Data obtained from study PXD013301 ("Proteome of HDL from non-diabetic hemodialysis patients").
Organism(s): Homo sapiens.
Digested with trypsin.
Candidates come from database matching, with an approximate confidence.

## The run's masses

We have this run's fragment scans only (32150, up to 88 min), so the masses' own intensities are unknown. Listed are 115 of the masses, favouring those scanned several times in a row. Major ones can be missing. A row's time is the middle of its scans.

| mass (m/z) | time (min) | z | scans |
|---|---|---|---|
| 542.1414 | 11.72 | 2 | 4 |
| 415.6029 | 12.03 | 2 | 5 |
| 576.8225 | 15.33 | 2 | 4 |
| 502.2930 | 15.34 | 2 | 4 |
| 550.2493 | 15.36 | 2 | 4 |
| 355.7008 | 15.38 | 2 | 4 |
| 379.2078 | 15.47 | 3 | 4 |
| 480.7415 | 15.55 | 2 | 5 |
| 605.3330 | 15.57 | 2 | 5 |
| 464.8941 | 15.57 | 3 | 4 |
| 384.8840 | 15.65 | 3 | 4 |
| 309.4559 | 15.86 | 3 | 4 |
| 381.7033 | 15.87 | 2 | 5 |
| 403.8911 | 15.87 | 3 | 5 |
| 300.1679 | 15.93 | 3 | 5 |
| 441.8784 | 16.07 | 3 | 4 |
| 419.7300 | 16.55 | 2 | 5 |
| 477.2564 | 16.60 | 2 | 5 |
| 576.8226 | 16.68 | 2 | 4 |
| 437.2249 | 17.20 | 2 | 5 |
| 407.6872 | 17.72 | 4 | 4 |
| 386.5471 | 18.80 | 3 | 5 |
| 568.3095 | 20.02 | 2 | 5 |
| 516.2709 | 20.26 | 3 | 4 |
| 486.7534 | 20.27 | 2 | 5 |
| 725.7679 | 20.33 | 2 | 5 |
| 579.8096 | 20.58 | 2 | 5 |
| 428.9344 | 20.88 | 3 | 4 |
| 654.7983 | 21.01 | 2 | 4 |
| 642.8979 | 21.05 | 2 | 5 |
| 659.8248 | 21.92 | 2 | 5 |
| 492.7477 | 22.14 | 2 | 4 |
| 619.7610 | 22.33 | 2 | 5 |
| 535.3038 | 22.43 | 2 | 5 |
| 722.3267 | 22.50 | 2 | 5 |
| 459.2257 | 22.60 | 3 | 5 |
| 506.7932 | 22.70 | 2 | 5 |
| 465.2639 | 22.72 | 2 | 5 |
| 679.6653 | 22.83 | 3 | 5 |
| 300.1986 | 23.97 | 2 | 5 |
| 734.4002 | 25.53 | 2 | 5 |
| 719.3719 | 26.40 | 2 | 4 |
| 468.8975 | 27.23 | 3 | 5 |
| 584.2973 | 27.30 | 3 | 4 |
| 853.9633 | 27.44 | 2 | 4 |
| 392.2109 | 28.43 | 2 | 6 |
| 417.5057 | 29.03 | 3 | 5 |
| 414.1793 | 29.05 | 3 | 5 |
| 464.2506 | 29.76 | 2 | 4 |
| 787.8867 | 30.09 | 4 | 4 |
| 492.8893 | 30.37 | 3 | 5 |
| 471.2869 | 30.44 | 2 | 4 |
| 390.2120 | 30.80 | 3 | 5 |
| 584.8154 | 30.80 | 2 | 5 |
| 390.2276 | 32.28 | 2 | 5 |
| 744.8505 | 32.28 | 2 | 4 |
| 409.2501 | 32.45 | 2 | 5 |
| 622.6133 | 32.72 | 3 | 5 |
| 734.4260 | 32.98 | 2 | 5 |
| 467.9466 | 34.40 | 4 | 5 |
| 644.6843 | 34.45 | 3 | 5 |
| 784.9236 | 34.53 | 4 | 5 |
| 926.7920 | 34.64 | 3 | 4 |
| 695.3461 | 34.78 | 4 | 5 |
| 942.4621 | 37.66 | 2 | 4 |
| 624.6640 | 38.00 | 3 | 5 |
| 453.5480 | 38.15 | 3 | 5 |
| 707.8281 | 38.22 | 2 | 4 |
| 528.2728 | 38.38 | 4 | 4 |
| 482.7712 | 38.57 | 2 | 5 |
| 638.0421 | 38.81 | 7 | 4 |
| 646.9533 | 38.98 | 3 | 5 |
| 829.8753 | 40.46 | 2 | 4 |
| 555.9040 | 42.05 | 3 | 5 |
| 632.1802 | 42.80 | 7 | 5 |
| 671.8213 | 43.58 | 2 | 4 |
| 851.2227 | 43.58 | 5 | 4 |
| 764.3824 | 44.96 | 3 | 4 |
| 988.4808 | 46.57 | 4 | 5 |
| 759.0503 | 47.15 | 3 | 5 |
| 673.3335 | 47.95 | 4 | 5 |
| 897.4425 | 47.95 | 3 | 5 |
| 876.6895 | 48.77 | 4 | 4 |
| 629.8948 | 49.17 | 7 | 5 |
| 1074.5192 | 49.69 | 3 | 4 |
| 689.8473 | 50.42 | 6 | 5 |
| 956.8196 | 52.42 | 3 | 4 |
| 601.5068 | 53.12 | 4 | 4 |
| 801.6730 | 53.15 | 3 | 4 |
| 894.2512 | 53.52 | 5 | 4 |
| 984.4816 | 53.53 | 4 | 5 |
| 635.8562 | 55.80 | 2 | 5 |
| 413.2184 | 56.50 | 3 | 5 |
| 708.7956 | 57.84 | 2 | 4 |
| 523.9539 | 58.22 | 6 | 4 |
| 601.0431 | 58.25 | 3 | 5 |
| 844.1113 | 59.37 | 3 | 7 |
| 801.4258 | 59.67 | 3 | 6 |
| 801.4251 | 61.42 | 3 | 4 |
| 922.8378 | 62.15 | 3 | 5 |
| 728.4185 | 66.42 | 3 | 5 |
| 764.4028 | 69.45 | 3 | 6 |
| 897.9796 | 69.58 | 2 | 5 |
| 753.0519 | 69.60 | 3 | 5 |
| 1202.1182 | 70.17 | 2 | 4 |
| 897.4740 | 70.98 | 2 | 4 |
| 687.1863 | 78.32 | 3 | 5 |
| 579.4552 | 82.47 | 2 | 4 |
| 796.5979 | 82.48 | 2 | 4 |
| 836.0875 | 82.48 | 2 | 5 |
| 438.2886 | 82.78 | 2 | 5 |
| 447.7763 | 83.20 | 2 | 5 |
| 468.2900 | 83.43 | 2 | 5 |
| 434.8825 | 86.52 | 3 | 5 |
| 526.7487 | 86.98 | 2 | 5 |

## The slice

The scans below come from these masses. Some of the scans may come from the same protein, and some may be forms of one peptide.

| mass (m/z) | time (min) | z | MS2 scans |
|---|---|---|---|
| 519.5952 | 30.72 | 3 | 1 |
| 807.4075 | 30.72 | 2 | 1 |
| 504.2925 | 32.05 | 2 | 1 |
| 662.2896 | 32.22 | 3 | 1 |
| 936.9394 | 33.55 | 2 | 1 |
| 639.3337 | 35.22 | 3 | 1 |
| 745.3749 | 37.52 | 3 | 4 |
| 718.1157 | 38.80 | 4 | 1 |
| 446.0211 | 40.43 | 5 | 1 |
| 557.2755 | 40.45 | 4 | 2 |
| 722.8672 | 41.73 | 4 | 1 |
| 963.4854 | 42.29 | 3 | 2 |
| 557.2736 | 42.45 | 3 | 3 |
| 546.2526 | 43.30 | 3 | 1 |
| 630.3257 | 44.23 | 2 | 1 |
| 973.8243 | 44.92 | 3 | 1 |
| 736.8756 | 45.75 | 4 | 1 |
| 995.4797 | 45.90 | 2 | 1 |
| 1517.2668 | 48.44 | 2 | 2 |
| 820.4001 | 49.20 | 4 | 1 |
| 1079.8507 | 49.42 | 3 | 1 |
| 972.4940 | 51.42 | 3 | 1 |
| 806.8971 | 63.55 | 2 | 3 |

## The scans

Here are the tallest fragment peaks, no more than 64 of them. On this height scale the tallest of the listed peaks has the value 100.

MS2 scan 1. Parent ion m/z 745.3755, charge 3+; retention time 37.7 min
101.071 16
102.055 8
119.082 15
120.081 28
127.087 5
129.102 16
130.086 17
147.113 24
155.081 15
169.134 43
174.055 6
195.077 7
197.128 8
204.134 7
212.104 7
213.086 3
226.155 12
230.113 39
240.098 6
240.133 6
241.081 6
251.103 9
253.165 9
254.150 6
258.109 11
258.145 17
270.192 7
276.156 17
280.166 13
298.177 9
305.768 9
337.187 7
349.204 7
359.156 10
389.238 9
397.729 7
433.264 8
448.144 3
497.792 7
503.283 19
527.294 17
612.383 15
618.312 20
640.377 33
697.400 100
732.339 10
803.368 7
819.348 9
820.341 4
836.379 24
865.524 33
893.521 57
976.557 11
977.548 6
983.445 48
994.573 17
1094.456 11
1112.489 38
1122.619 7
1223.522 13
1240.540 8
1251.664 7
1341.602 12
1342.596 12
Marked peaks: 147.113 (y1+), 276.156 (y2+), 389.238 (y3+), 503.283 (y4+), 618.312 (y5+), 836.379 (y6+), 983.445 (y7+), 1112.489 (y8+), 1240.540 (y9+), 1341.602 (y10+), 270.192 (b2+), 527.294 (b4+), 640.377 (b5+), 697.400 (b6+), 349.204 (b6++), 397.729 (b7++), 893.521 (b8+), 994.573 (b9+), 497.792 (b9++), 1122.619 (b10+), 1251.664 (b11+), 129.102 (y1-H2O+), 130.086 (y1-NH3+), 258.145 (y2-H2O+), 819.348 (y6-NH3+), 1223.522 (y9-NH3+), 253.165 (b2-NH3+), 127.087 (b2-NH3++), 976.557 (b9-H2O+), 977.548 (b9-NH3+), 612.383 (a5+), 865.524 (a8+), 155.081 (internal-GP), 169.134 (internal-PV-CO), 197.128 (internal-PV), 212.104 (internal-TQ-H2O), 230.113 (internal-TQ), 240.098 (internal-EQ-H2O), 254.150 (internal-GPV), 258.109 (internal-EQ), 280.166 (internal-PVT-H2O), 298.177 (internal-PVT), 359.156 (internal-TQE), 448.144 (internal-W(+31.99)DN), 101.071 (Imm-Q), 102.055 (Imm-E), 120.081 (Imm-F), 1342.596 (y10+ isotope)
Leading candidate: LREQLGPVTQEFW(+31.99)DNLEK, probability 90%
From: Apolipoprotein A-I (APOA1, P02647)

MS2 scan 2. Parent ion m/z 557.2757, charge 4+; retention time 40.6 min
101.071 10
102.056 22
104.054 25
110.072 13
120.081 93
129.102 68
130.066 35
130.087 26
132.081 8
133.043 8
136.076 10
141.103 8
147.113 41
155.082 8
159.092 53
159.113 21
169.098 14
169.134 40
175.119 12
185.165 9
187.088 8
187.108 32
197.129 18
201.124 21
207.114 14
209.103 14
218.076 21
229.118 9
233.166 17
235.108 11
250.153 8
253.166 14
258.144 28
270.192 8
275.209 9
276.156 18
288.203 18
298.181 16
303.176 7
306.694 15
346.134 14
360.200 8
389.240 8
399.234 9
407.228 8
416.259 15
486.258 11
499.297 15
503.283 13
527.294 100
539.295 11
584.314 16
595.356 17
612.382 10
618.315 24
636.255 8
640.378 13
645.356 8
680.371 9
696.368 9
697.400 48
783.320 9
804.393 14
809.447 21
Marked peaks: none made
Leading candidate: no confident match

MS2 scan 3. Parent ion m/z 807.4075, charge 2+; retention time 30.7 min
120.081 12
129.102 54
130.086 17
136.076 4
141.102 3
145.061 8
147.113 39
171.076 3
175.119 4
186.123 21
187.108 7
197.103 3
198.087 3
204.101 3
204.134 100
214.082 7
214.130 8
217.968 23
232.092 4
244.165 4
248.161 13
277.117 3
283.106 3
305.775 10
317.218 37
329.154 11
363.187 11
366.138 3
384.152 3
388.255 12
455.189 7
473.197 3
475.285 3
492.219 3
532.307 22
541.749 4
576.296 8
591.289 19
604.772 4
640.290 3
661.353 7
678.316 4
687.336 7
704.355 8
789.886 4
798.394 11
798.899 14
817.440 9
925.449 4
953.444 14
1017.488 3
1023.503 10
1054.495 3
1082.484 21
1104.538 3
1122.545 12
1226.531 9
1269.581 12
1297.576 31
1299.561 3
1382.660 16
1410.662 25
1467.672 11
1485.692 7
Marked peaks: 147.113 (y1+), 204.134 (y2+), 317.218 (y3+), 388.255 (y4+), 475.285 (y5+), 532.307 (y6+), 661.353 (y7+), 1023.503 (y10+), 214.130 (b2+), 329.154 (b3+), 492.219 (b4+), 591.289 (b5+), 678.316 (b6+), 953.444 (b8+), 1082.484 (b9+), 541.749 (b9++), 1226.531 (b11+), 1297.576 (b12+), 1410.662 (b13+), 1467.672 (b14+), 129.102 (y1-H2O+), 130.086 (y1-NH3+), 186.123 (y2-H2O+), 187.108 (y2-NH3+), 1382.660 (y13-H2O+), 197.103 (b2-NH3+), 604.772 (b11-H2O++), 640.290 (b12-H2O++), 925.449 (a8+), 1054.495 (a9+), 1269.581 (a12+), 798.394 (precursor-H2O++), 145.061 (internal-GS), 277.117 (internal-FE), 120.081 (Imm-F), 136.076 (Imm-Y), 798.899 (precursor-H2O++ isotope)
Leading candidate: GRDYVSQFEGSALGK, probability 90%
From: Apolipoprotein A-I (APOA1, P02647)

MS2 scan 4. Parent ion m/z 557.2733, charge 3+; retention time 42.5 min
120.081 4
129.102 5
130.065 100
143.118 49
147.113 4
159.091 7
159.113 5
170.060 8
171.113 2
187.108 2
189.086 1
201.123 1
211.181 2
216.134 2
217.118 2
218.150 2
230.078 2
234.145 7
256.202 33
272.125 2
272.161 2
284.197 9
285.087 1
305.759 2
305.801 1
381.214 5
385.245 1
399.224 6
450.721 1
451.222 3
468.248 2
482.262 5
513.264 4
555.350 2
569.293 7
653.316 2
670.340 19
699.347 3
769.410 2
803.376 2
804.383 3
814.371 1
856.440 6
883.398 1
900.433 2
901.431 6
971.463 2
Marked peaks: 147.113 (y1+), 234.145 (y2+), 381.214 (y3+), 482.262 (y4+), 569.293 (y5+), 670.340 (y6+), 769.410 (y7+), 856.440 (y8+), 971.463 (y9+), 171.113 (b1+), 284.197 (b2+), 399.224 (b3+), 513.264 (b4+), 699.347 (b5+), 814.371 (b6+), 129.102 (y1-H2O+), 216.134 (y2-H2O+), 217.118 (y2-NH3+), 653.316 (y6-NH3+), 883.398 (b7-H2O+), 143.118 (a1+), 256.202 (a2+), 159.113 (internal-SV-CO), 187.108 (internal-SV), 189.086 (internal-TS), 201.123 (internal-VT), 230.078 (internal-DN), 120.081 (Imm-F), 159.091 (Imm-W)
Leading candidate: (+57.02)-LLDNWDSVTSTFSK, probability 90%
From: Apolipoprotein A-I (APOA1, P02647)

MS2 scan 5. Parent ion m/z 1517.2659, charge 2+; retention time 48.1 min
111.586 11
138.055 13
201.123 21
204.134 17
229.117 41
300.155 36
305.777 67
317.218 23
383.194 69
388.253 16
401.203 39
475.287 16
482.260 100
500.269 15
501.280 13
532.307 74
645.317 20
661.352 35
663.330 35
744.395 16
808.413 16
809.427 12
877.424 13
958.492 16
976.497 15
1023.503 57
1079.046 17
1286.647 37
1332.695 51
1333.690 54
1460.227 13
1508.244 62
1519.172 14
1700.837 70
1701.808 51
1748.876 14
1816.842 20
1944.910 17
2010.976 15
Against scan 3, the neutral mass is about 1419.72 Da heavier. Shared peaks include scan 3's y2+, y3+, y4+, y5+, y6+, y7+ and y10+. Moved by the same mass: scan 3's b3+ to 1748.876 (b16+ here), b5+ to 2010.976 (b18+ here).
Marked peaks: 204.134 (y2+), 317.218 (y3+), 388.253 (y4+), 475.287 (y5+), 532.307 (y6+), 661.352 (y7+), 808.413 (y8+), 1023.503 (y10+), 1701.808 (y16+), 1816.842 (y17+), 1944.910 (y18+), 1079.046 (y20++), 229.117 (b2+), 300.155 (b3+), 401.203 (b4+), 500.269 (b5+), 663.330 (b6+), 877.424 (b8+), 976.497 (b9+), 1332.695 (b12+), 1748.876 (b16+), 2010.976 (b18+), 383.194 (b4-H2O+), 482.260 (b5-H2O+), 645.317 (b6-H2O+), 744.395 (b7-H2O+), 958.492 (b9-H2O+), 201.123 (a2+), 1508.244 (precursor-H2O++), 1333.690 (b12+ isotope)
Leading candidate: DLATVYVDVLKDSGR(+0.98)DYVSQFEGSALGK, probability 90%
From: Apolipoprotein A-I (APOA1, P02647)

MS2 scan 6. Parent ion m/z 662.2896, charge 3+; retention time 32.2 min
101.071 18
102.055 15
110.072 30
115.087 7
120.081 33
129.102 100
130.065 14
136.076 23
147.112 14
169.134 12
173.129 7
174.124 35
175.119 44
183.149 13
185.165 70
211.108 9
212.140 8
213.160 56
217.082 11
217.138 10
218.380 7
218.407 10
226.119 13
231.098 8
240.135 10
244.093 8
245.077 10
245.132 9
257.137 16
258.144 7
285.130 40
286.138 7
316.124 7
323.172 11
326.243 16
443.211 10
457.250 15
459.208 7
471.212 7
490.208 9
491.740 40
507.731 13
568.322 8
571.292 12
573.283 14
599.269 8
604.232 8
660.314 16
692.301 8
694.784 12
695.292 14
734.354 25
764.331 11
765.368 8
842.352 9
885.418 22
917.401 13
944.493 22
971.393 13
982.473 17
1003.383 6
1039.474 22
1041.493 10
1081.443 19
Marked peaks: none made
Leading candidate: no reliable match

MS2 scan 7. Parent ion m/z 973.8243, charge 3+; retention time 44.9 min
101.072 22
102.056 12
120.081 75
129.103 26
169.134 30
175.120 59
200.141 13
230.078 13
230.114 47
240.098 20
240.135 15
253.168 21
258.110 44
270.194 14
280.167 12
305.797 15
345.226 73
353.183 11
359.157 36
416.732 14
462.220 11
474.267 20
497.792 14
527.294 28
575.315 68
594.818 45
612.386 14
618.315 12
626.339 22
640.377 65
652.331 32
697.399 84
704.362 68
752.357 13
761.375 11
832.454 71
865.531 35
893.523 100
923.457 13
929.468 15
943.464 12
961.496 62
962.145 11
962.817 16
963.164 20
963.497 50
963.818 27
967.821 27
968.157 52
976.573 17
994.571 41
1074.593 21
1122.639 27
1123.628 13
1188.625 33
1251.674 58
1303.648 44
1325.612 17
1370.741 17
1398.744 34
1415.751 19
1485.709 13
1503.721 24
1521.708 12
Relative to scan 1, this peptide measures about 685.35 Da heavier. Shared peaks include that scan's b4+, b5+, b6+, b8+, b9+, b9++, b10+ and b11+. Shifted by that mass: scan 1's y1+ to 832.454 (y7+ here), y2+ to 961.496 (y8+ here), y3+ to 1074.593 (y9+ here), y4+ to 1188.625 (y10+ here), y5+ to 1303.648 (y11+ here).
Marked peaks: 175.120 (y1+), 345.226 (y3+), 474.267 (y4+), 575.315 (y5+), 704.362 (y6+), 832.454 (y7+), 416.732 (y7++), 961.496 (y8+), 1074.593 (y9+), 1188.625 (y10+), 594.818 (y10++), 1303.648 (y11+), 652.331 (y11++), 1521.708 (y12+), 761.375 (y12++), 270.194 (b2+), 527.294 (b4+), 640.377 (b5+), 697.399 (b6+), 893.523 (b8+), 994.571 (b9+), 497.792 (b9++), 1122.639 (b10+), 1251.674 (b11+), 626.339 (b11++), 1398.744 (b12+), 923.457 (b15++), 1503.721 (y12-H2O+), 752.357 (y12-H2O++), 253.168 (b2-NH3+), 976.573 (b9-H2O+), 612.386 (a5+), 865.531 (a8+), 1370.741 (a12+), 967.821 (precursor-H2O+++), 968.157 (precursor-NH3+++), 230.078 (internal-DN), 230.114 (internal-TQ), 240.098 (internal-EQ-H2O), 258.110 (internal-EQ), 359.157 (internal-TQE), 101.072 (Imm-Q), 102.056 (Imm-E), 120.081 (Imm-F)
Leading candidate: LREQLGPVTQEFW(+31.99)DNLEKETEGLR, probability 90%
From: Apolipoprotein A-I (APOA1, P02647)

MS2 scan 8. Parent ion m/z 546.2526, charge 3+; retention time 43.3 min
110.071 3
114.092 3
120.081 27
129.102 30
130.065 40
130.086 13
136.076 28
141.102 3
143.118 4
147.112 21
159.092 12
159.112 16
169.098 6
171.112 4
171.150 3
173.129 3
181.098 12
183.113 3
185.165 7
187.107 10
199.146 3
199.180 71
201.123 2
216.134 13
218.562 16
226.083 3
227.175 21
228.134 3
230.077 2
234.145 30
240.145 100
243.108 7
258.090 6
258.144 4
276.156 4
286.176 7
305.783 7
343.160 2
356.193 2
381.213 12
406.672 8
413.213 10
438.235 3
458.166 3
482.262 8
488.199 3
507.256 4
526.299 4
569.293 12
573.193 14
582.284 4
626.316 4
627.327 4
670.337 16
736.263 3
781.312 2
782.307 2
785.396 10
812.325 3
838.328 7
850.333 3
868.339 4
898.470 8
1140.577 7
Compared with scan 4, this peptide measures about 33.06 Da lighter. Shared peaks include that scan's y1+, y2+, y3+, y4+, y5+ and y6+. Moved by the same mass: scan 4's b6+ to 781.312.
Marked peaks: 147.112 (y1+), 234.145 (y2+), 381.213 (y3+), 482.262 (y4+), 569.293 (y5+), 670.337 (y6+), 227.175 (b2+), 781.312 (b6+), 868.339 (b7+), 129.102 (y1-H2O+), 130.086 (y1-NH3+), 216.134 (y2-H2O+), 850.333 (b7-H2O+), 199.180 (a2+), 120.081 (Imm-F), 159.092 (Imm-W)
Leading candidate: LLDNWDSVTSTFSK + an aluminium ion in place of three protons (+23.958 Da) (site open), probability 90%
From: Apolipoprotein A-I (APOA1, P02647)

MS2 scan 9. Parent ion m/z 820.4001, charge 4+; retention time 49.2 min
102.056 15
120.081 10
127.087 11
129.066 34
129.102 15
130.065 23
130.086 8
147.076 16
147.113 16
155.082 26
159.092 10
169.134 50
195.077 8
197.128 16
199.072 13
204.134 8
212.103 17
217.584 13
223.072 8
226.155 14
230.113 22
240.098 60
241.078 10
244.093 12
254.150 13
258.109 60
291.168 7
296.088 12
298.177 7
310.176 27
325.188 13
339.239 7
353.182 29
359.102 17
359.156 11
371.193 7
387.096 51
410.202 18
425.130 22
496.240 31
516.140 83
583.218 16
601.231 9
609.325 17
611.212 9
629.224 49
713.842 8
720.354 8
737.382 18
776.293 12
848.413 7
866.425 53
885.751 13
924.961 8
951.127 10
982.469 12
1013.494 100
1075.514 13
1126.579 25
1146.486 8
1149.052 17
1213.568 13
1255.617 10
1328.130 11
Marked peaks: 147.113 (y1+), 924.961 (y15++), 1075.514 (y17++), 1149.052 (y18++), 1213.568 (y19++), 1328.130 (y21++), 885.751 (y21+++), 951.127 (y23+++), 258.109 (b2+), 371.193 (b3+), 129.102 (y1-H2O+), 130.086 (y1-NH3+), 240.098 (b2-H2O+), 353.182 (b3-H2O+), 410.202 (b4-H2O+), 102.056 (a1+), 230.113 (a2+), 254.150 (internal-GPV), 298.177 (internal-PVT), 359.156 (internal-TQE), 120.081 (Imm-F), 159.092 (Imm-W)
Leading candidate: EQLGPVTQEFWDNLEK(+57.02)ETEGLRQEMSK, probability 10%; alternatively EQLGPVTQEFWDNLEKETEGLRQE(+57.02)MSK, probability 5%; alternatively EQLGPVTQEFWDNLEKETE(+57.02)GLRQEMSK, probability 5%; alternatively EQLGPVTQEFWDNLE(+57.02)KETEGLRQEMSK, probability 5%
These differ only in where the modification sits.
From: Apolipoprotein A-I (APOA1, P02647), if the peptide is right

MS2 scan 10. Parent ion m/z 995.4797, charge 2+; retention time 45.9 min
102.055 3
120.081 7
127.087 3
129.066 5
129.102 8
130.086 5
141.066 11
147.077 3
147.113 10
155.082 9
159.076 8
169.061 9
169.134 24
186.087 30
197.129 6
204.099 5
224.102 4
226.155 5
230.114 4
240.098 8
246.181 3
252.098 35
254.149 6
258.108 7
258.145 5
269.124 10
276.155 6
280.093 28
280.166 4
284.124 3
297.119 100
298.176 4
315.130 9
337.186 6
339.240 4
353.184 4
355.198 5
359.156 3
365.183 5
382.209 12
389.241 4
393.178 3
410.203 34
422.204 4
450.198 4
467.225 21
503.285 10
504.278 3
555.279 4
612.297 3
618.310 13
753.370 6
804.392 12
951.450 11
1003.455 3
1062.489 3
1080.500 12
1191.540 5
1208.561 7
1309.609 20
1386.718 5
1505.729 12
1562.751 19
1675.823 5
Compared with scan 1, this peptide measures about 244.16 Da lighter. Shared peaks include that scan's y1+, y2+, y3+, y4+ and y5+.
Marked peaks: 147.113 (y1+), 276.155 (y2+), 389.241 (y3+), 503.285 (y4+), 618.310 (y5+), 804.392 (y6+), 951.450 (y7+), 1080.500 (y8+), 1208.561 (y9+), 1309.609 (y10+), 1505.729 (y12+), 753.370 (y12++), 1562.751 (y13+), 1675.823 (y14+), 315.130 (b2+), 129.102 (y1-H2O+), 130.086 (y1-NH3+), 258.145 (y2-H2O+), 1062.489 (y8-H2O+), 1191.540 (y9-NH3+), 297.119 (b2-H2O+), 410.203 (b3-H2O+), 467.225 (b4-H2O+), 159.076 (a1+), 127.087 (internal-GP-CO), 155.082 (internal-GP), 169.134 (internal-PV-CO), 197.129 (internal-PV), 230.114 (internal-TQ), 240.098 (internal-QE-H2O), 254.149 (internal-GPV), 258.108 (internal-QE), 280.166 (internal-PVT-H2O), 298.176 (internal-PVT), 355.198 (internal-GPVT), 359.156 (internal-TQE), 555.279 (internal-PVTQE), 102.055 (Imm-E), 120.081 (Imm-F)
Leading candidate: E(+57.02)QLGPVTQEFWDNLEK, probability 70%
From: Apolipoprotein A-I (APOA1, P02647), if the peptide is right

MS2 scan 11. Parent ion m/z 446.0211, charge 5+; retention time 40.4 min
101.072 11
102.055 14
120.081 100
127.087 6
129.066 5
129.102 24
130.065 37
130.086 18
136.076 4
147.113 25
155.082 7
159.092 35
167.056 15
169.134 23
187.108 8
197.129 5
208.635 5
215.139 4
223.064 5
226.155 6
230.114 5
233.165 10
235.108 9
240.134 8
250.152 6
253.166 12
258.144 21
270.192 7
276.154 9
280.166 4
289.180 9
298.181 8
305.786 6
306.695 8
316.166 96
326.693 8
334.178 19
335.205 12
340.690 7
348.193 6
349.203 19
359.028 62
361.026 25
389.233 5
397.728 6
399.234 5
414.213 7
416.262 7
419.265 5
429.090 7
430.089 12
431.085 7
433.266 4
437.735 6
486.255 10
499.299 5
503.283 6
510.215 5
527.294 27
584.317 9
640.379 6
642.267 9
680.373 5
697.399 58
Compared with scan 1, this peptide measures about 8.04 Da lighter. The peaks in common include that scan's b4+, b5+, b6+, b6++, b7++, y1+, y2+ and y4+.
Marked peaks: 147.113 (y1+), 276.154 (y2+), 503.283 (y4+), 642.267 (y5+), 270.192 (b2+), 399.234 (b3+), 527.294 (b4+), 640.379 (b5+), 697.399 (b6+), 349.203 (b6++), 397.728 (b7++), 129.102 (y1-H2O+), 130.086 (y1-NH3+), 258.144 (y2-H2O+), 486.255 (y4-NH3+), 253.166 (b2-NH3+), 127.087 (b2-NH3++), 680.373 (b6-NH3+), 340.690 (b6-NH3++), 499.299 (a4+), 155.082 (internal-GP), 169.134 (internal-PV-CO), 197.129 (internal-PV), 230.114 (internal-TQ), 414.213 (internal-REQ), 101.072 (Imm-Q), 102.055 (Imm-E), 120.081 (Imm-F), 159.092 (Imm-W)
Leading candidate: LREQLGPVTQEFWDNLEK + an aluminium ion in place of three protons (+23.958 Da) (site open), probability 90%
From: Apolipoprotein A-I (APOA1, P02647)

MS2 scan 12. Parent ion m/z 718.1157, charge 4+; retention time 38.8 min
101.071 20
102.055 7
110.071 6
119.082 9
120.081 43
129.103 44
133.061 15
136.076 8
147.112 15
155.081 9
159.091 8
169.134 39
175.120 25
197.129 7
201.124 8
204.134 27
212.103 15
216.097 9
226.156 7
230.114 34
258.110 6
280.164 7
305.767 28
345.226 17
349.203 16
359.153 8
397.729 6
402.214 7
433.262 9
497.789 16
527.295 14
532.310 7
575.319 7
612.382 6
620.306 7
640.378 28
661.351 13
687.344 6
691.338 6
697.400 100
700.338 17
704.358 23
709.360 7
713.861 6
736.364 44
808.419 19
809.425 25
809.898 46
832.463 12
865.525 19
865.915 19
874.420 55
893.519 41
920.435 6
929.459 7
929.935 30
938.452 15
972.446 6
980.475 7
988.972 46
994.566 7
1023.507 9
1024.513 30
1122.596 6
Relative to scan 7, this peptide measures about 50.02 Da lighter. The peaks in common include scan 7's b8+, b9+, b9++, y1+, y3+, y5+, y6+ and y7+. Shifted by that mass, divided by the ion's charge: that scan's y12++ to 736.364.
Marked peaks: 175.120 (y1+), 345.226 (y3+), 575.319 (y5+), 704.358 (y6+), 832.463 (y7+), 736.364 (y12++), 809.898 (y13++), 874.420 (y14++), 938.452 (y15++), 988.972 (y16++), 527.295 (b4+), 640.378 (b5+), 697.400 (b6+), 349.203 (b6++), 397.729 (b7++), 893.519 (b8+), 994.566 (b9+), 497.789 (b9++), 865.915 (y14-NH3++), 929.935 (y15-NH3++), 612.382 (a5+), 865.525 (a8+), 713.861 (precursor-NH3++++), 155.081 (internal-GP), 169.134 (internal-PV-CO), 197.129 (internal-PV), 201.124 (internal-VT), 212.103 (internal-TQ-H2O), 230.114 (internal-TQ), 258.110 (internal-EQ), 101.071 (Imm-Q), 102.055 (Imm-E), 120.081 (Imm-F), 159.091 (Imm-W)
Leading candidate: LREQLGPVTQEFWD(-18.01)NLEKETEGLR, probability 55%; alternatively LREQLGPVTQEFWDNLE(-18.01)KETEGLR, probability 30%
These differ only in where the modification sits.
From: Apolipoprotein A-I (APOA1, P02647)

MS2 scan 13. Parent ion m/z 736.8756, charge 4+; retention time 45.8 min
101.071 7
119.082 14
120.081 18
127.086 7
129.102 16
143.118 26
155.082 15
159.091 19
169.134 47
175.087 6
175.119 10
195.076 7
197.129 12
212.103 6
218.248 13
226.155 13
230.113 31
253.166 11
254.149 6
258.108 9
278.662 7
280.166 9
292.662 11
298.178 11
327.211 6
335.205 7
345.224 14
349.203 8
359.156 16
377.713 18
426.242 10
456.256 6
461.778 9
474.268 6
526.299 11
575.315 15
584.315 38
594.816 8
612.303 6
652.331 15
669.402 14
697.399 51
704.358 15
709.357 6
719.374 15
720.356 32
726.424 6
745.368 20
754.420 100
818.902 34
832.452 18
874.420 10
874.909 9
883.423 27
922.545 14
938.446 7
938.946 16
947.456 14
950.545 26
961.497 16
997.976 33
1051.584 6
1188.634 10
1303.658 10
Compared with scan 7, the neutral mass is about 25.02 Da heavier. Shared peaks include scan 7's y4+, y5+, y6+, y7+, y8+, y10++, y11+ and y11++.
Marked peaks: 175.119 (y1+), 345.224 (y3+), 474.268 (y4+), 575.315 (y5+), 704.358 (y6+), 832.452 (y7+), 961.497 (y8+), 594.816 (y10++), 1303.658 (y11+), 652.331 (y11++), 745.368 (y12++), 818.902 (y13++), 883.423 (y14++), 947.456 (y15++), 997.976 (y16++), 327.211 (b2+), 456.256 (b3+), 584.315 (b4+), 292.662 (b4++), 697.399 (b5+), 349.203 (b5++), 754.420 (b6+), 377.713 (b6++), 426.242 (b7++), 950.545 (b8+), 1051.584 (b9+), 526.299 (b9++), 874.420 (y14-H2O++), 874.909 (y14-NH3++), 938.446 (y15-H2O++), 938.946 (y15-NH3++), 719.374 (b12-H2O++), 143.118 (a1+), 669.402 (a5+), 726.424 (a6+), 922.545 (a8+), 127.086 (internal-GP-CO), 155.082 (internal-GP), 169.134 (internal-PV-CO), 197.129 (internal-PV), 212.103 (internal-TQ-H2O), 230.113 (internal-TQ), 254.149 (internal-GPV), 258.108 (internal-EQ), 280.166 (internal-PVT-H2O), 298.178 (internal-PVT), 359.156 (internal-TQE), 101.071 (Imm-Q), 120.081 (Imm-F), 159.091 (Imm-W)
Leading candidate: (+57.02)-LREQLGPVTQEFWDNLEKETEGLR, probability 70%
From: Apolipoprotein A-I (APOA1, P02647), if the peptide is right

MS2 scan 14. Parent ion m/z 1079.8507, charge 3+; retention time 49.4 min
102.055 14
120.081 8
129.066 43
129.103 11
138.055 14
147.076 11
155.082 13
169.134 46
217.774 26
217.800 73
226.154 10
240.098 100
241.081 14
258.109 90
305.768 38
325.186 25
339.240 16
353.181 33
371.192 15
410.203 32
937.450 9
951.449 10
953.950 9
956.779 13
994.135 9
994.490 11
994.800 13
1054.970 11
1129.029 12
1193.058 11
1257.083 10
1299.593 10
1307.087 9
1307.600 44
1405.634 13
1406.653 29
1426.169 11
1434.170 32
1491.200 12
Marked peaks: 1193.058 (y19++), 1257.083 (y20++), 1307.600 (y21++), 1434.170 (y24++), 258.109 (b2+), 371.192 (b3+), 129.103 (y1-H2O+), 240.098 (b2-H2O+), 241.081 (b2-NH3+), 353.181 (b3-H2O+), 410.203 (b4-H2O+), 1129.029 (b19-NH3++), 102.055 (a1+), 155.082 (internal-GP), 120.081 (Imm-F)
Leading candidate: EQLGPVTQEFWDNLEKETEGLRQEM(+15.99)SK, probability 20%; alternatively EQLGPVTQEFW(+15.99)DNLEKETEGLRQEMSK, probability 15%
These differ only in where the modification sits.
From: Apolipoprotein A-I (APOA1, P02647), if the peptide is right

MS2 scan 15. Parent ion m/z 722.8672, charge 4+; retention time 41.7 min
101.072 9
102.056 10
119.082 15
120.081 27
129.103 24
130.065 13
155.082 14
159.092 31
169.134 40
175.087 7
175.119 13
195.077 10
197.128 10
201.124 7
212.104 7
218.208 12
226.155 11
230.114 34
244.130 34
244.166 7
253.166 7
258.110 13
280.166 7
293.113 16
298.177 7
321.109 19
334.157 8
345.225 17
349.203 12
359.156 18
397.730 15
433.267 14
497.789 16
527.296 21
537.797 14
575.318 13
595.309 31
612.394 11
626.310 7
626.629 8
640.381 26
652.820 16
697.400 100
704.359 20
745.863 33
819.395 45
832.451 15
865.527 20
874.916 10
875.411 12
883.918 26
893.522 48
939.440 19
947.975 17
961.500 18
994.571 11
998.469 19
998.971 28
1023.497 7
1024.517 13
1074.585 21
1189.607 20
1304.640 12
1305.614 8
Relative to scan 7, this peptide measures about 31.01 Da lighter. Shared peaks include scan 7's b9++, y1+, y3+, y5+, y6+, y7+, y8+ and y9+. Moved by the same mass, divided by the ion's charge: that scan's y12++ to 745.863.
Marked peaks: 175.119 (y1+), 345.225 (y3+), 575.318 (y5+), 704.359 (y6+), 832.451 (y7+), 961.500 (y8+), 1074.585 (y9+), 537.797 (y9++), 1189.607 (y10+), 595.309 (y10++), 1304.640 (y11+), 652.820 (y11++), 745.863 (y12++), 819.395 (y13++), 883.918 (y14++), 998.469 (y16++), 527.296 (b4+), 640.381 (b5+), 697.400 (b6+), 349.203 (b6++), 397.730 (b7++), 893.522 (b8+), 994.571 (b9+), 497.789 (b9++), 874.916 (y14-H2O++), 875.411 (y14-NH3++), 939.440 (y15-NH3++), 253.166 (b2-NH3+), 865.527 (a8+), 155.082 (internal-GP), 169.134 (internal-PV-CO), 197.128 (internal-PV), 201.124 (internal-VT), 212.104 (internal-TQ-H2O), 230.114 (internal-TQ), 258.110 (internal-EQ), 280.166 (internal-PVT-H2O), 298.177 (internal-PVT), 334.157 (internal-FW), 359.156 (internal-TQE), 101.072 (Imm-Q), 102.056 (Imm-E), 120.081 (Imm-F), 159.092 (Imm-W), 998.971 (y16++ isotope)
Leading candidate: LREQLGPVTQEFWDN(+0.98)LEKETEGLR, probability 99%
From: Apolipoprotein A-I (APOA1, P02647)

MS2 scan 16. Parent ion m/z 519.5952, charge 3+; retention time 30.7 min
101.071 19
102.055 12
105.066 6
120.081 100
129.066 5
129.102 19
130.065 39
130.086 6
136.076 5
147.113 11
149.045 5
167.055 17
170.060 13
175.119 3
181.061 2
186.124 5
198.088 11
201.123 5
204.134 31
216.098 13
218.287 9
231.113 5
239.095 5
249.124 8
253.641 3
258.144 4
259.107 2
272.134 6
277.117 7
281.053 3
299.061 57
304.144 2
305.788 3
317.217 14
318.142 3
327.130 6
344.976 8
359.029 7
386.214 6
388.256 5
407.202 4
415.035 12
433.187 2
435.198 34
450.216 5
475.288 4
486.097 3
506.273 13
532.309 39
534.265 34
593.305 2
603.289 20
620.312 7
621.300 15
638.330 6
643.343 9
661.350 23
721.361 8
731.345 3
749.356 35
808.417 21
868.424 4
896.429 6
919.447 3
Against scan 3, the neutral mass is about 57.04 Da lighter. The peaks in common include scan 3's y1+, y2+, y3+, y4+, y5+, y6+ and y7+. Shifted by that mass: scan 3's b5+ to 534.265 (b4+ here).
Marked peaks: 147.113 (y1+), 204.134 (y2+), 317.217 (y3+), 388.256 (y4+), 475.288 (y5+), 532.309 (y6+), 661.350 (y7+), 808.417 (y8+), 272.134 (b2+), 435.198 (b3+), 534.265 (b4+), 621.300 (b5+), 749.356 (b6+), 896.429 (b7+), 129.102 (y1-H2O+), 130.086 (y1-NH3+), 186.124 (y2-H2O+), 258.144 (y6-NH3++), 643.343 (y7-H2O+), 919.447 (y9-NH3+), 603.289 (b5-H2O+), 731.345 (b6-H2O+), 407.202 (a3+), 506.273 (a4+), 593.305 (a5+), 721.361 (a6+), 198.088 (internal-SQ-H2O), 216.098 (internal-SQ), 249.124 (internal-FE-CO), 259.107 (internal-FE-H2O), 277.117 (internal-FE), 101.071 (Imm-Q), 102.055 (Imm-E), 120.081 (Imm-F), 136.076 (Imm-Y)
Leading candidate: RDYVSQFEGSALGK, probability 99%
From: Apolipoprotein A-I (APOA1, P02647)

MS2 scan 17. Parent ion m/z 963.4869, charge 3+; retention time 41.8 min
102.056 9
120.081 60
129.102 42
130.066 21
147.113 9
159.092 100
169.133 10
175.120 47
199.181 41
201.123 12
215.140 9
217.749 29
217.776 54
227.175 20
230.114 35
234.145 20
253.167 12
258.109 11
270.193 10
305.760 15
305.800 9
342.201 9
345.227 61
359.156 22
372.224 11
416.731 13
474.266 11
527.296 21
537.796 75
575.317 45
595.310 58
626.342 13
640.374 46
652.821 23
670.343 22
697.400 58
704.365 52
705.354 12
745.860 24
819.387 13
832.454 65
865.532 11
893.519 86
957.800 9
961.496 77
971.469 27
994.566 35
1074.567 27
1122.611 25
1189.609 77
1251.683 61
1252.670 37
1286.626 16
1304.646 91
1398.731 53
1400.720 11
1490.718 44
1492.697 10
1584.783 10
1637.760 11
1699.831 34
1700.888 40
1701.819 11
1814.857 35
Same neutral mass as scan 15, at another charge and at about the same time. The peaks in common include that scan's y9+, y9++, y10+, y10++, y11+, y11++, y12++ and y13++.
Marked peaks: 175.120 (y1+), 345.227 (y3+), 474.266 (y4+), 575.317 (y5+), 704.365 (y6+), 832.454 (y7+), 416.731 (y7++), 961.496 (y8+), 1074.567 (y9+), 537.796 (y9++), 1189.609 (y10+), 595.310 (y10++), 1304.646 (y11+), 652.821 (y11++), 1490.718 (y12+), 745.860 (y12++), 1637.760 (y13+), 819.387 (y13++), 270.193 (b2+), 527.296 (b4+), 640.374 (b5+), 697.400 (b6+), 893.519 (b8+), 994.566 (b9+), 1122.611 (b10+), 1251.683 (b11+), 626.342 (b11++), 1398.731 (b12+), 1699.831 (b14+), 1814.857 (b15+), 1286.626 (y11-H2O+), 253.167 (b2-NH3+), 865.532 (a8+), 957.800 (precursor-NH3+++), 201.123 (internal-VT), 230.114 (internal-TQ), 258.109 (internal-EQ), 359.156 (internal-TQE), 102.056 (Imm-E), 120.081 (Imm-F), 159.092 (Imm-W)
Leading candidate: LREQLGPVTQEFWDN(+0.98)LEKETEGLR, probability 99%
From: Apolipoprotein A-I (APOA1, P02647)

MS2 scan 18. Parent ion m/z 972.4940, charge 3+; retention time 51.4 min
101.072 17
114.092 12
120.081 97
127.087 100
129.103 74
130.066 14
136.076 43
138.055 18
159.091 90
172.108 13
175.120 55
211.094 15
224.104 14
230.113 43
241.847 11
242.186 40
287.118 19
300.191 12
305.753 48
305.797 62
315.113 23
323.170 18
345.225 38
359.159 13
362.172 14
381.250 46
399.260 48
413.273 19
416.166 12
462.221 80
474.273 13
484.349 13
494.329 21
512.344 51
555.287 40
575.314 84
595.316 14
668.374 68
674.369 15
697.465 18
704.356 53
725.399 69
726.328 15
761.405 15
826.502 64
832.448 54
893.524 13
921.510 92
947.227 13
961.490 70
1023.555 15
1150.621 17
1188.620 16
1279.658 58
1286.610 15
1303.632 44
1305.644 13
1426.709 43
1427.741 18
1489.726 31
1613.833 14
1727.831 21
Compared with scan 7, the neutral mass is about 3.99 Da lighter. The peaks in common include scan 7's y3+, y4+, y5+, y6+, y7+, y8+, y10+ and y11+.
Marked peaks: 175.120 (y1+), 345.225 (y3+), 474.273 (y4+), 575.314 (y5+), 704.356 (y6+), 832.448 (y7+), 961.490 (y8+), 1188.620 (y10+), 1303.632 (y11+), 1489.726 (y12+), 555.287 (b4+), 668.374 (b5+), 725.399 (b6+), 921.510 (b8+), 1150.621 (b10+), 1279.658 (b11+), 1426.709 (b12+), 1727.831 (b14+), 1286.610 (y11-NH3+), 1305.644 (b22-H2O++), 114.092 (a1+), 893.524 (a8+), 230.113 (internal-TQ), 101.072 (Imm-Q), 120.081 (Imm-F), 159.091 (Imm-W)
Leading candidate: (+27.99)-LREQLGPVTQEFWDNLEKETEGLR, probability 70%
From: Apolipoprotein A-I (APOA1, P02647), if the peptide is right

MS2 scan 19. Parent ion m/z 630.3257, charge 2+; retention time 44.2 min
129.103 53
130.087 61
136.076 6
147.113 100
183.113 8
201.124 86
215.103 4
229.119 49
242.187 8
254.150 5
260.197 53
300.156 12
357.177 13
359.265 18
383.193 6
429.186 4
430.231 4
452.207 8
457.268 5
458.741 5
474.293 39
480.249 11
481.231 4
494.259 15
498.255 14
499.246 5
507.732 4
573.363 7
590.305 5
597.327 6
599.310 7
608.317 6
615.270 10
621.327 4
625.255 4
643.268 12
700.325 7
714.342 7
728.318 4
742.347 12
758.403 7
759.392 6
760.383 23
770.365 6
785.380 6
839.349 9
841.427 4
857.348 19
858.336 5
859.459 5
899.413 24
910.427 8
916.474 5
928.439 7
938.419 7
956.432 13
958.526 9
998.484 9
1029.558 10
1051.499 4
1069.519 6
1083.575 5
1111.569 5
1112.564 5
Marked peaks: 147.113 (y1+), 260.197 (y2+), 359.265 (y3+), 498.255 (y4+), 760.383 (y6+), 859.459 (y7+), 430.231 (y7++), 229.119 (b2+), 300.156 (b3+), 129.103 (y1-H2O+), 130.087 (y1-NH3+), 242.187 (y2-H2O+), 383.193 (b4-H2O+), 201.124 (a2+), 621.327 (precursor-H2O++), 136.076 (Imm-Y)
Leading candidate: DLATVYVDVLK with an aluminium ion in place of three protons (+23.958 Da); the site is not settled, probability 90%
From: Apolipoprotein A-I (APOA1, P02647)

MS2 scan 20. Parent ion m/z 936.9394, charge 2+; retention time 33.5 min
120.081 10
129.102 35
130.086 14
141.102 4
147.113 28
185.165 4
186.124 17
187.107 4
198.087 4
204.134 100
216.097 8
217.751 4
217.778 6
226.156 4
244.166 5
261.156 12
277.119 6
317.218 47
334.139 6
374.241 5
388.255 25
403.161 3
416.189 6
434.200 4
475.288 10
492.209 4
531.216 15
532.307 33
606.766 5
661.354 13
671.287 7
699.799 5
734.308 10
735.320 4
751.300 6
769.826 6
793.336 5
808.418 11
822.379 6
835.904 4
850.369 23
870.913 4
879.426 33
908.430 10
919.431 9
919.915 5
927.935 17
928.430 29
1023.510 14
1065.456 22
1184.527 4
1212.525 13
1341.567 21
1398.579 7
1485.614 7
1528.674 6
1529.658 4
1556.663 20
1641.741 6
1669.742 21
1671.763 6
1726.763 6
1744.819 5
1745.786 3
Marked peaks: 147.113 (y1+), 204.134 (y2+), 317.218 (y3+), 388.255 (y4+), 475.288 (y5+), 532.307 (y6+), 661.354 (y7+), 808.418 (y8+), 1023.510 (y10+), 835.904 (y15++), 879.426 (y16++), 416.189 (b4+), 751.300 (b6+), 850.369 (b7+), 1065.456 (b9+), 1212.525 (b10+), 606.766 (b10++), 1341.567 (b11+), 671.287 (b11++), 1398.579 (b12+), 699.799 (b12++), 1485.614 (b13+), 1556.663 (b14+), 1669.742 (b15+), 1726.763 (b16+), 129.102 (y1-H2O+), 130.086 (y1-NH3+), 186.124 (y2-H2O+), 187.107 (y2-NH3+), 870.913 (y16-NH3++), 734.308 (b13-H2O++), 769.826 (b14-H2O++), 1184.527 (a10+), 1528.674 (a14+), 1641.741 (a15+), 927.935 (precursor-H2O++), 928.430 (precursor-NH3++), 198.087 (internal-SQ-H2O), 216.097 (internal-SQ), 277.119 (internal-FE), 334.139 (internal-FEG), 492.209 (internal-SQFE), 120.081 (Imm-F)
Leading candidate: DSGRD(+57.02)YVSQFEGSALGK, probability 45%
From: Apolipoprotein A-I (APOA1, P02647), if the peptide is right

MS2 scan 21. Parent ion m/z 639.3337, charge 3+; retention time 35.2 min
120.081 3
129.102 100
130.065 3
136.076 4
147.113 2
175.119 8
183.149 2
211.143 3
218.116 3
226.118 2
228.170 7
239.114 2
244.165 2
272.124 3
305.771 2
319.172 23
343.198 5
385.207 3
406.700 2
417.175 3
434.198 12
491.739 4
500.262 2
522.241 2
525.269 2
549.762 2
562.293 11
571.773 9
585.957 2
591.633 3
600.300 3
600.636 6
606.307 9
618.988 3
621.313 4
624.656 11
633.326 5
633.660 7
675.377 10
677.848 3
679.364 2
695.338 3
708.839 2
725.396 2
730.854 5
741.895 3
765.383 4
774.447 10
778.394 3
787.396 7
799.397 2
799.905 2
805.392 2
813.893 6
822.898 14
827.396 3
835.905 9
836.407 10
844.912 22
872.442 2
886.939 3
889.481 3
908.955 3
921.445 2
Marked peaks: none made
Leading candidate: no peptide assigned

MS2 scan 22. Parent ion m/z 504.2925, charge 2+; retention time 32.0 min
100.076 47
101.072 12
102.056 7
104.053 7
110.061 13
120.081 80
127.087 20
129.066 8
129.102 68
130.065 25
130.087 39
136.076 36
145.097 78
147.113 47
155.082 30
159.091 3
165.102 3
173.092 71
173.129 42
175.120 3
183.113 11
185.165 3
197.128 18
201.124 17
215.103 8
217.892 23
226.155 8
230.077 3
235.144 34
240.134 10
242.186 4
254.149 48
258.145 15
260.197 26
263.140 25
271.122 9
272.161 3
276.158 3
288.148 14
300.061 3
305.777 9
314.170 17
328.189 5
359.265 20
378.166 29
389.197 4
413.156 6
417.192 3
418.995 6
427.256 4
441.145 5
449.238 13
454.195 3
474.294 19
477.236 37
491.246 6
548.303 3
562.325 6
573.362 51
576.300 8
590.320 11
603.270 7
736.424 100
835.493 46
Against scan 19, the neutral mass is about 252.07 Da lighter. Shared peaks include that scan's y1+, y2+ and y3+.
Marked peaks: 147.113 (y1+), 260.197 (y2+), 359.265 (y3+), 474.294 (y4+), 573.362 (y5+), 736.424 (y6+), 835.493 (y7+), 173.092 (b2+), 272.161 (b3+), 129.102 (y1-H2O+), 130.087 (y1-NH3+), 242.186 (y2-H2O+), 155.082 (b2-H2O+), 254.149 (b3-H2O+), 145.097 (a2+), 173.129 (internal-TV-CO), 183.113 (internal-TV-H2O), 201.124 (internal-TV), 215.103 (internal-VD), 235.144 (internal-VY-CO), 263.140 (internal-VY), 314.170 (internal-VDV), 328.189 (internal-DVL), 378.166 (internal-YVD), 427.256 (internal-VDVL), 477.236 (internal-VYVD), 136.076 (Imm-Y)
Leading candidate: ATVYVDVLK, probability 99%
From: Apolipoprotein A-I (APOA1, P02647)

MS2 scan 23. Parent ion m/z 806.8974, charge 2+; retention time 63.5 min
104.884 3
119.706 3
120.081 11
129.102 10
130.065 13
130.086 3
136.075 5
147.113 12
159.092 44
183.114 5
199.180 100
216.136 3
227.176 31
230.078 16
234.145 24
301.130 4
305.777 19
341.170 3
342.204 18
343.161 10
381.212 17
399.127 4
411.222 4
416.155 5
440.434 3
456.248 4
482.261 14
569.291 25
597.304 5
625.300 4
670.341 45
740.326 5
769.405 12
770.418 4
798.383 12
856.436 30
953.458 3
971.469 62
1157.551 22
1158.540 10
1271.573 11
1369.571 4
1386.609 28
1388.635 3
Compared with scan 4, the neutral mass is about 57.02 Da lighter. Recurring here: scan 4's y2+, y3+, y4+, y5+, y6+, y7+, y8+ and y9+. Shifted by that mass: that scan's b2+ to 227.176, b3+ to 342.204, b4+ to 456.248.
Marked peaks: 147.113 (y1+), 234.145 (y2+), 381.212 (y3+), 482.261 (y4+), 569.291 (y5+), 670.341 (y6+), 769.405 (y7+), 856.436 (y8+), 971.469 (y9+), 1157.551 (y10+), 1271.573 (y11+), 1386.609 (y12+), 227.176 (b2+), 342.204 (b3+), 456.248 (b4+), 129.102 (y1-H2O+), 130.086 (y1-NH3+), 216.136 (y2-H2O+), 953.458 (y9-H2O+), 1369.571 (y12-NH3+), 625.300 (b5-NH3+), 740.326 (b6-NH3+), 199.180 (a2+), 798.383 (precursor-NH3++), 230.078 (internal-DN), 301.130 (internal-NW), 343.161 (internal-LDN), 416.155 (internal-DNW), 120.081 (Imm-F), 159.092 (Imm-W)
Leading candidate: LLDNWDSVTSTFSK, probability 99%
From: Apolipoprotein A-I (APOA1, P02647)

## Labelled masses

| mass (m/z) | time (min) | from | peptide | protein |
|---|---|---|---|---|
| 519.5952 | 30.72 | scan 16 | RDYVSQFEGSALGK | APOA1 |
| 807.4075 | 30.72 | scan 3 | GRDYVSQFEGSALGK | APOA1 |
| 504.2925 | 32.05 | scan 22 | ATVYVDVLK | APOA1 |
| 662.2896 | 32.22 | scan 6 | unlabelled | - |
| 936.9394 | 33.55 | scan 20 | DSGRD(+57.02)YVSQFEGSALGK (only a guess) | APOA1, if the peptide is right |
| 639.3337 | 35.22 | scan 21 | unlabelled | - |
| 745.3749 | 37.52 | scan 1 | LREQLGPVTQEFW(+31.99)DNLEK | APOA1 |
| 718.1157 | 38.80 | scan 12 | LREQLGPVTQEFWD(-18.01)NLEKETEGLR (site uncertain) | APOA1 |
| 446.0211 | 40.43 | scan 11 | LREQLGPVTQEFWDNLEK with an aluminium ion in place of three protons (+23.958 Da); the site is not settled | APOA1 |
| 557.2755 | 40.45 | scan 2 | unlabelled | - |
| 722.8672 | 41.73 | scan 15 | LREQLGPVTQEFWDN(+0.98)LEKETEGLR | APOA1 |
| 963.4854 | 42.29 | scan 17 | LREQLGPVTQEFWDN(+0.98)LEKETEGLR | APOA1 |
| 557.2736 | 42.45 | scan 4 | (+57.02)-LLDNWDSVTSTFSK | APOA1 |
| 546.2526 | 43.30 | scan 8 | LLDNWDSVTSTFSK plus an aluminium ion in place of three protons (+23.958 Da), site not determined | APOA1 |
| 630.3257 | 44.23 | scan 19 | DLATVYVDVLK, carrying an aluminium ion in place of three protons (+23.958 Da) at an undetermined site | APOA1 |
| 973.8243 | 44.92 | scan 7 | LREQLGPVTQEFW(+31.99)DNLEKETEGLR | APOA1 |
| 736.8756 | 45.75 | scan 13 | (+57.02)-LREQLGPVTQEFWDNLEKETEGLR (uncertain) | APOA1, if the peptide is right |
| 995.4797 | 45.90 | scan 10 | E(+57.02)QLGPVTQEFWDNLEK (uncertain) | APOA1, if the peptide is right |
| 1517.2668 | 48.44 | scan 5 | DLATVYVDVLKDSGR(+0.98)DYVSQFEGSALGK | APOA1 |
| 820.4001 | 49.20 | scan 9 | EQLGPVTQEFWDNLEK(+57.02)ETEGLRQEMSK (only a guess) | APOA1, if the peptide is right |
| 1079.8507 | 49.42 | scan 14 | EQLGPVTQEFWDNLEKETEGLRQEM(+15.99)SK (only a guess) | APOA1, if the peptide is right |
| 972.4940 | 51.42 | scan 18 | (+27.99)-LREQLGPVTQEFWDNLEKETEGLR (uncertain) | APOA1, if the peptide is right |
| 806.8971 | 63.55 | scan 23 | LLDNWDSVTSTFSK | APOA1 |

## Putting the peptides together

- Scans 1, 3, 4, 5, 7, 8, 11, 12, 15, 16, 17, 19, 22 and 23: 8 peptides of Apolipoprotein A-I (APOA1, P02647). These scans cover residues 37-64 and 70-107 of its 267 residues. Scans 9, 10, 13, 14, 18 and 20 may belong here too.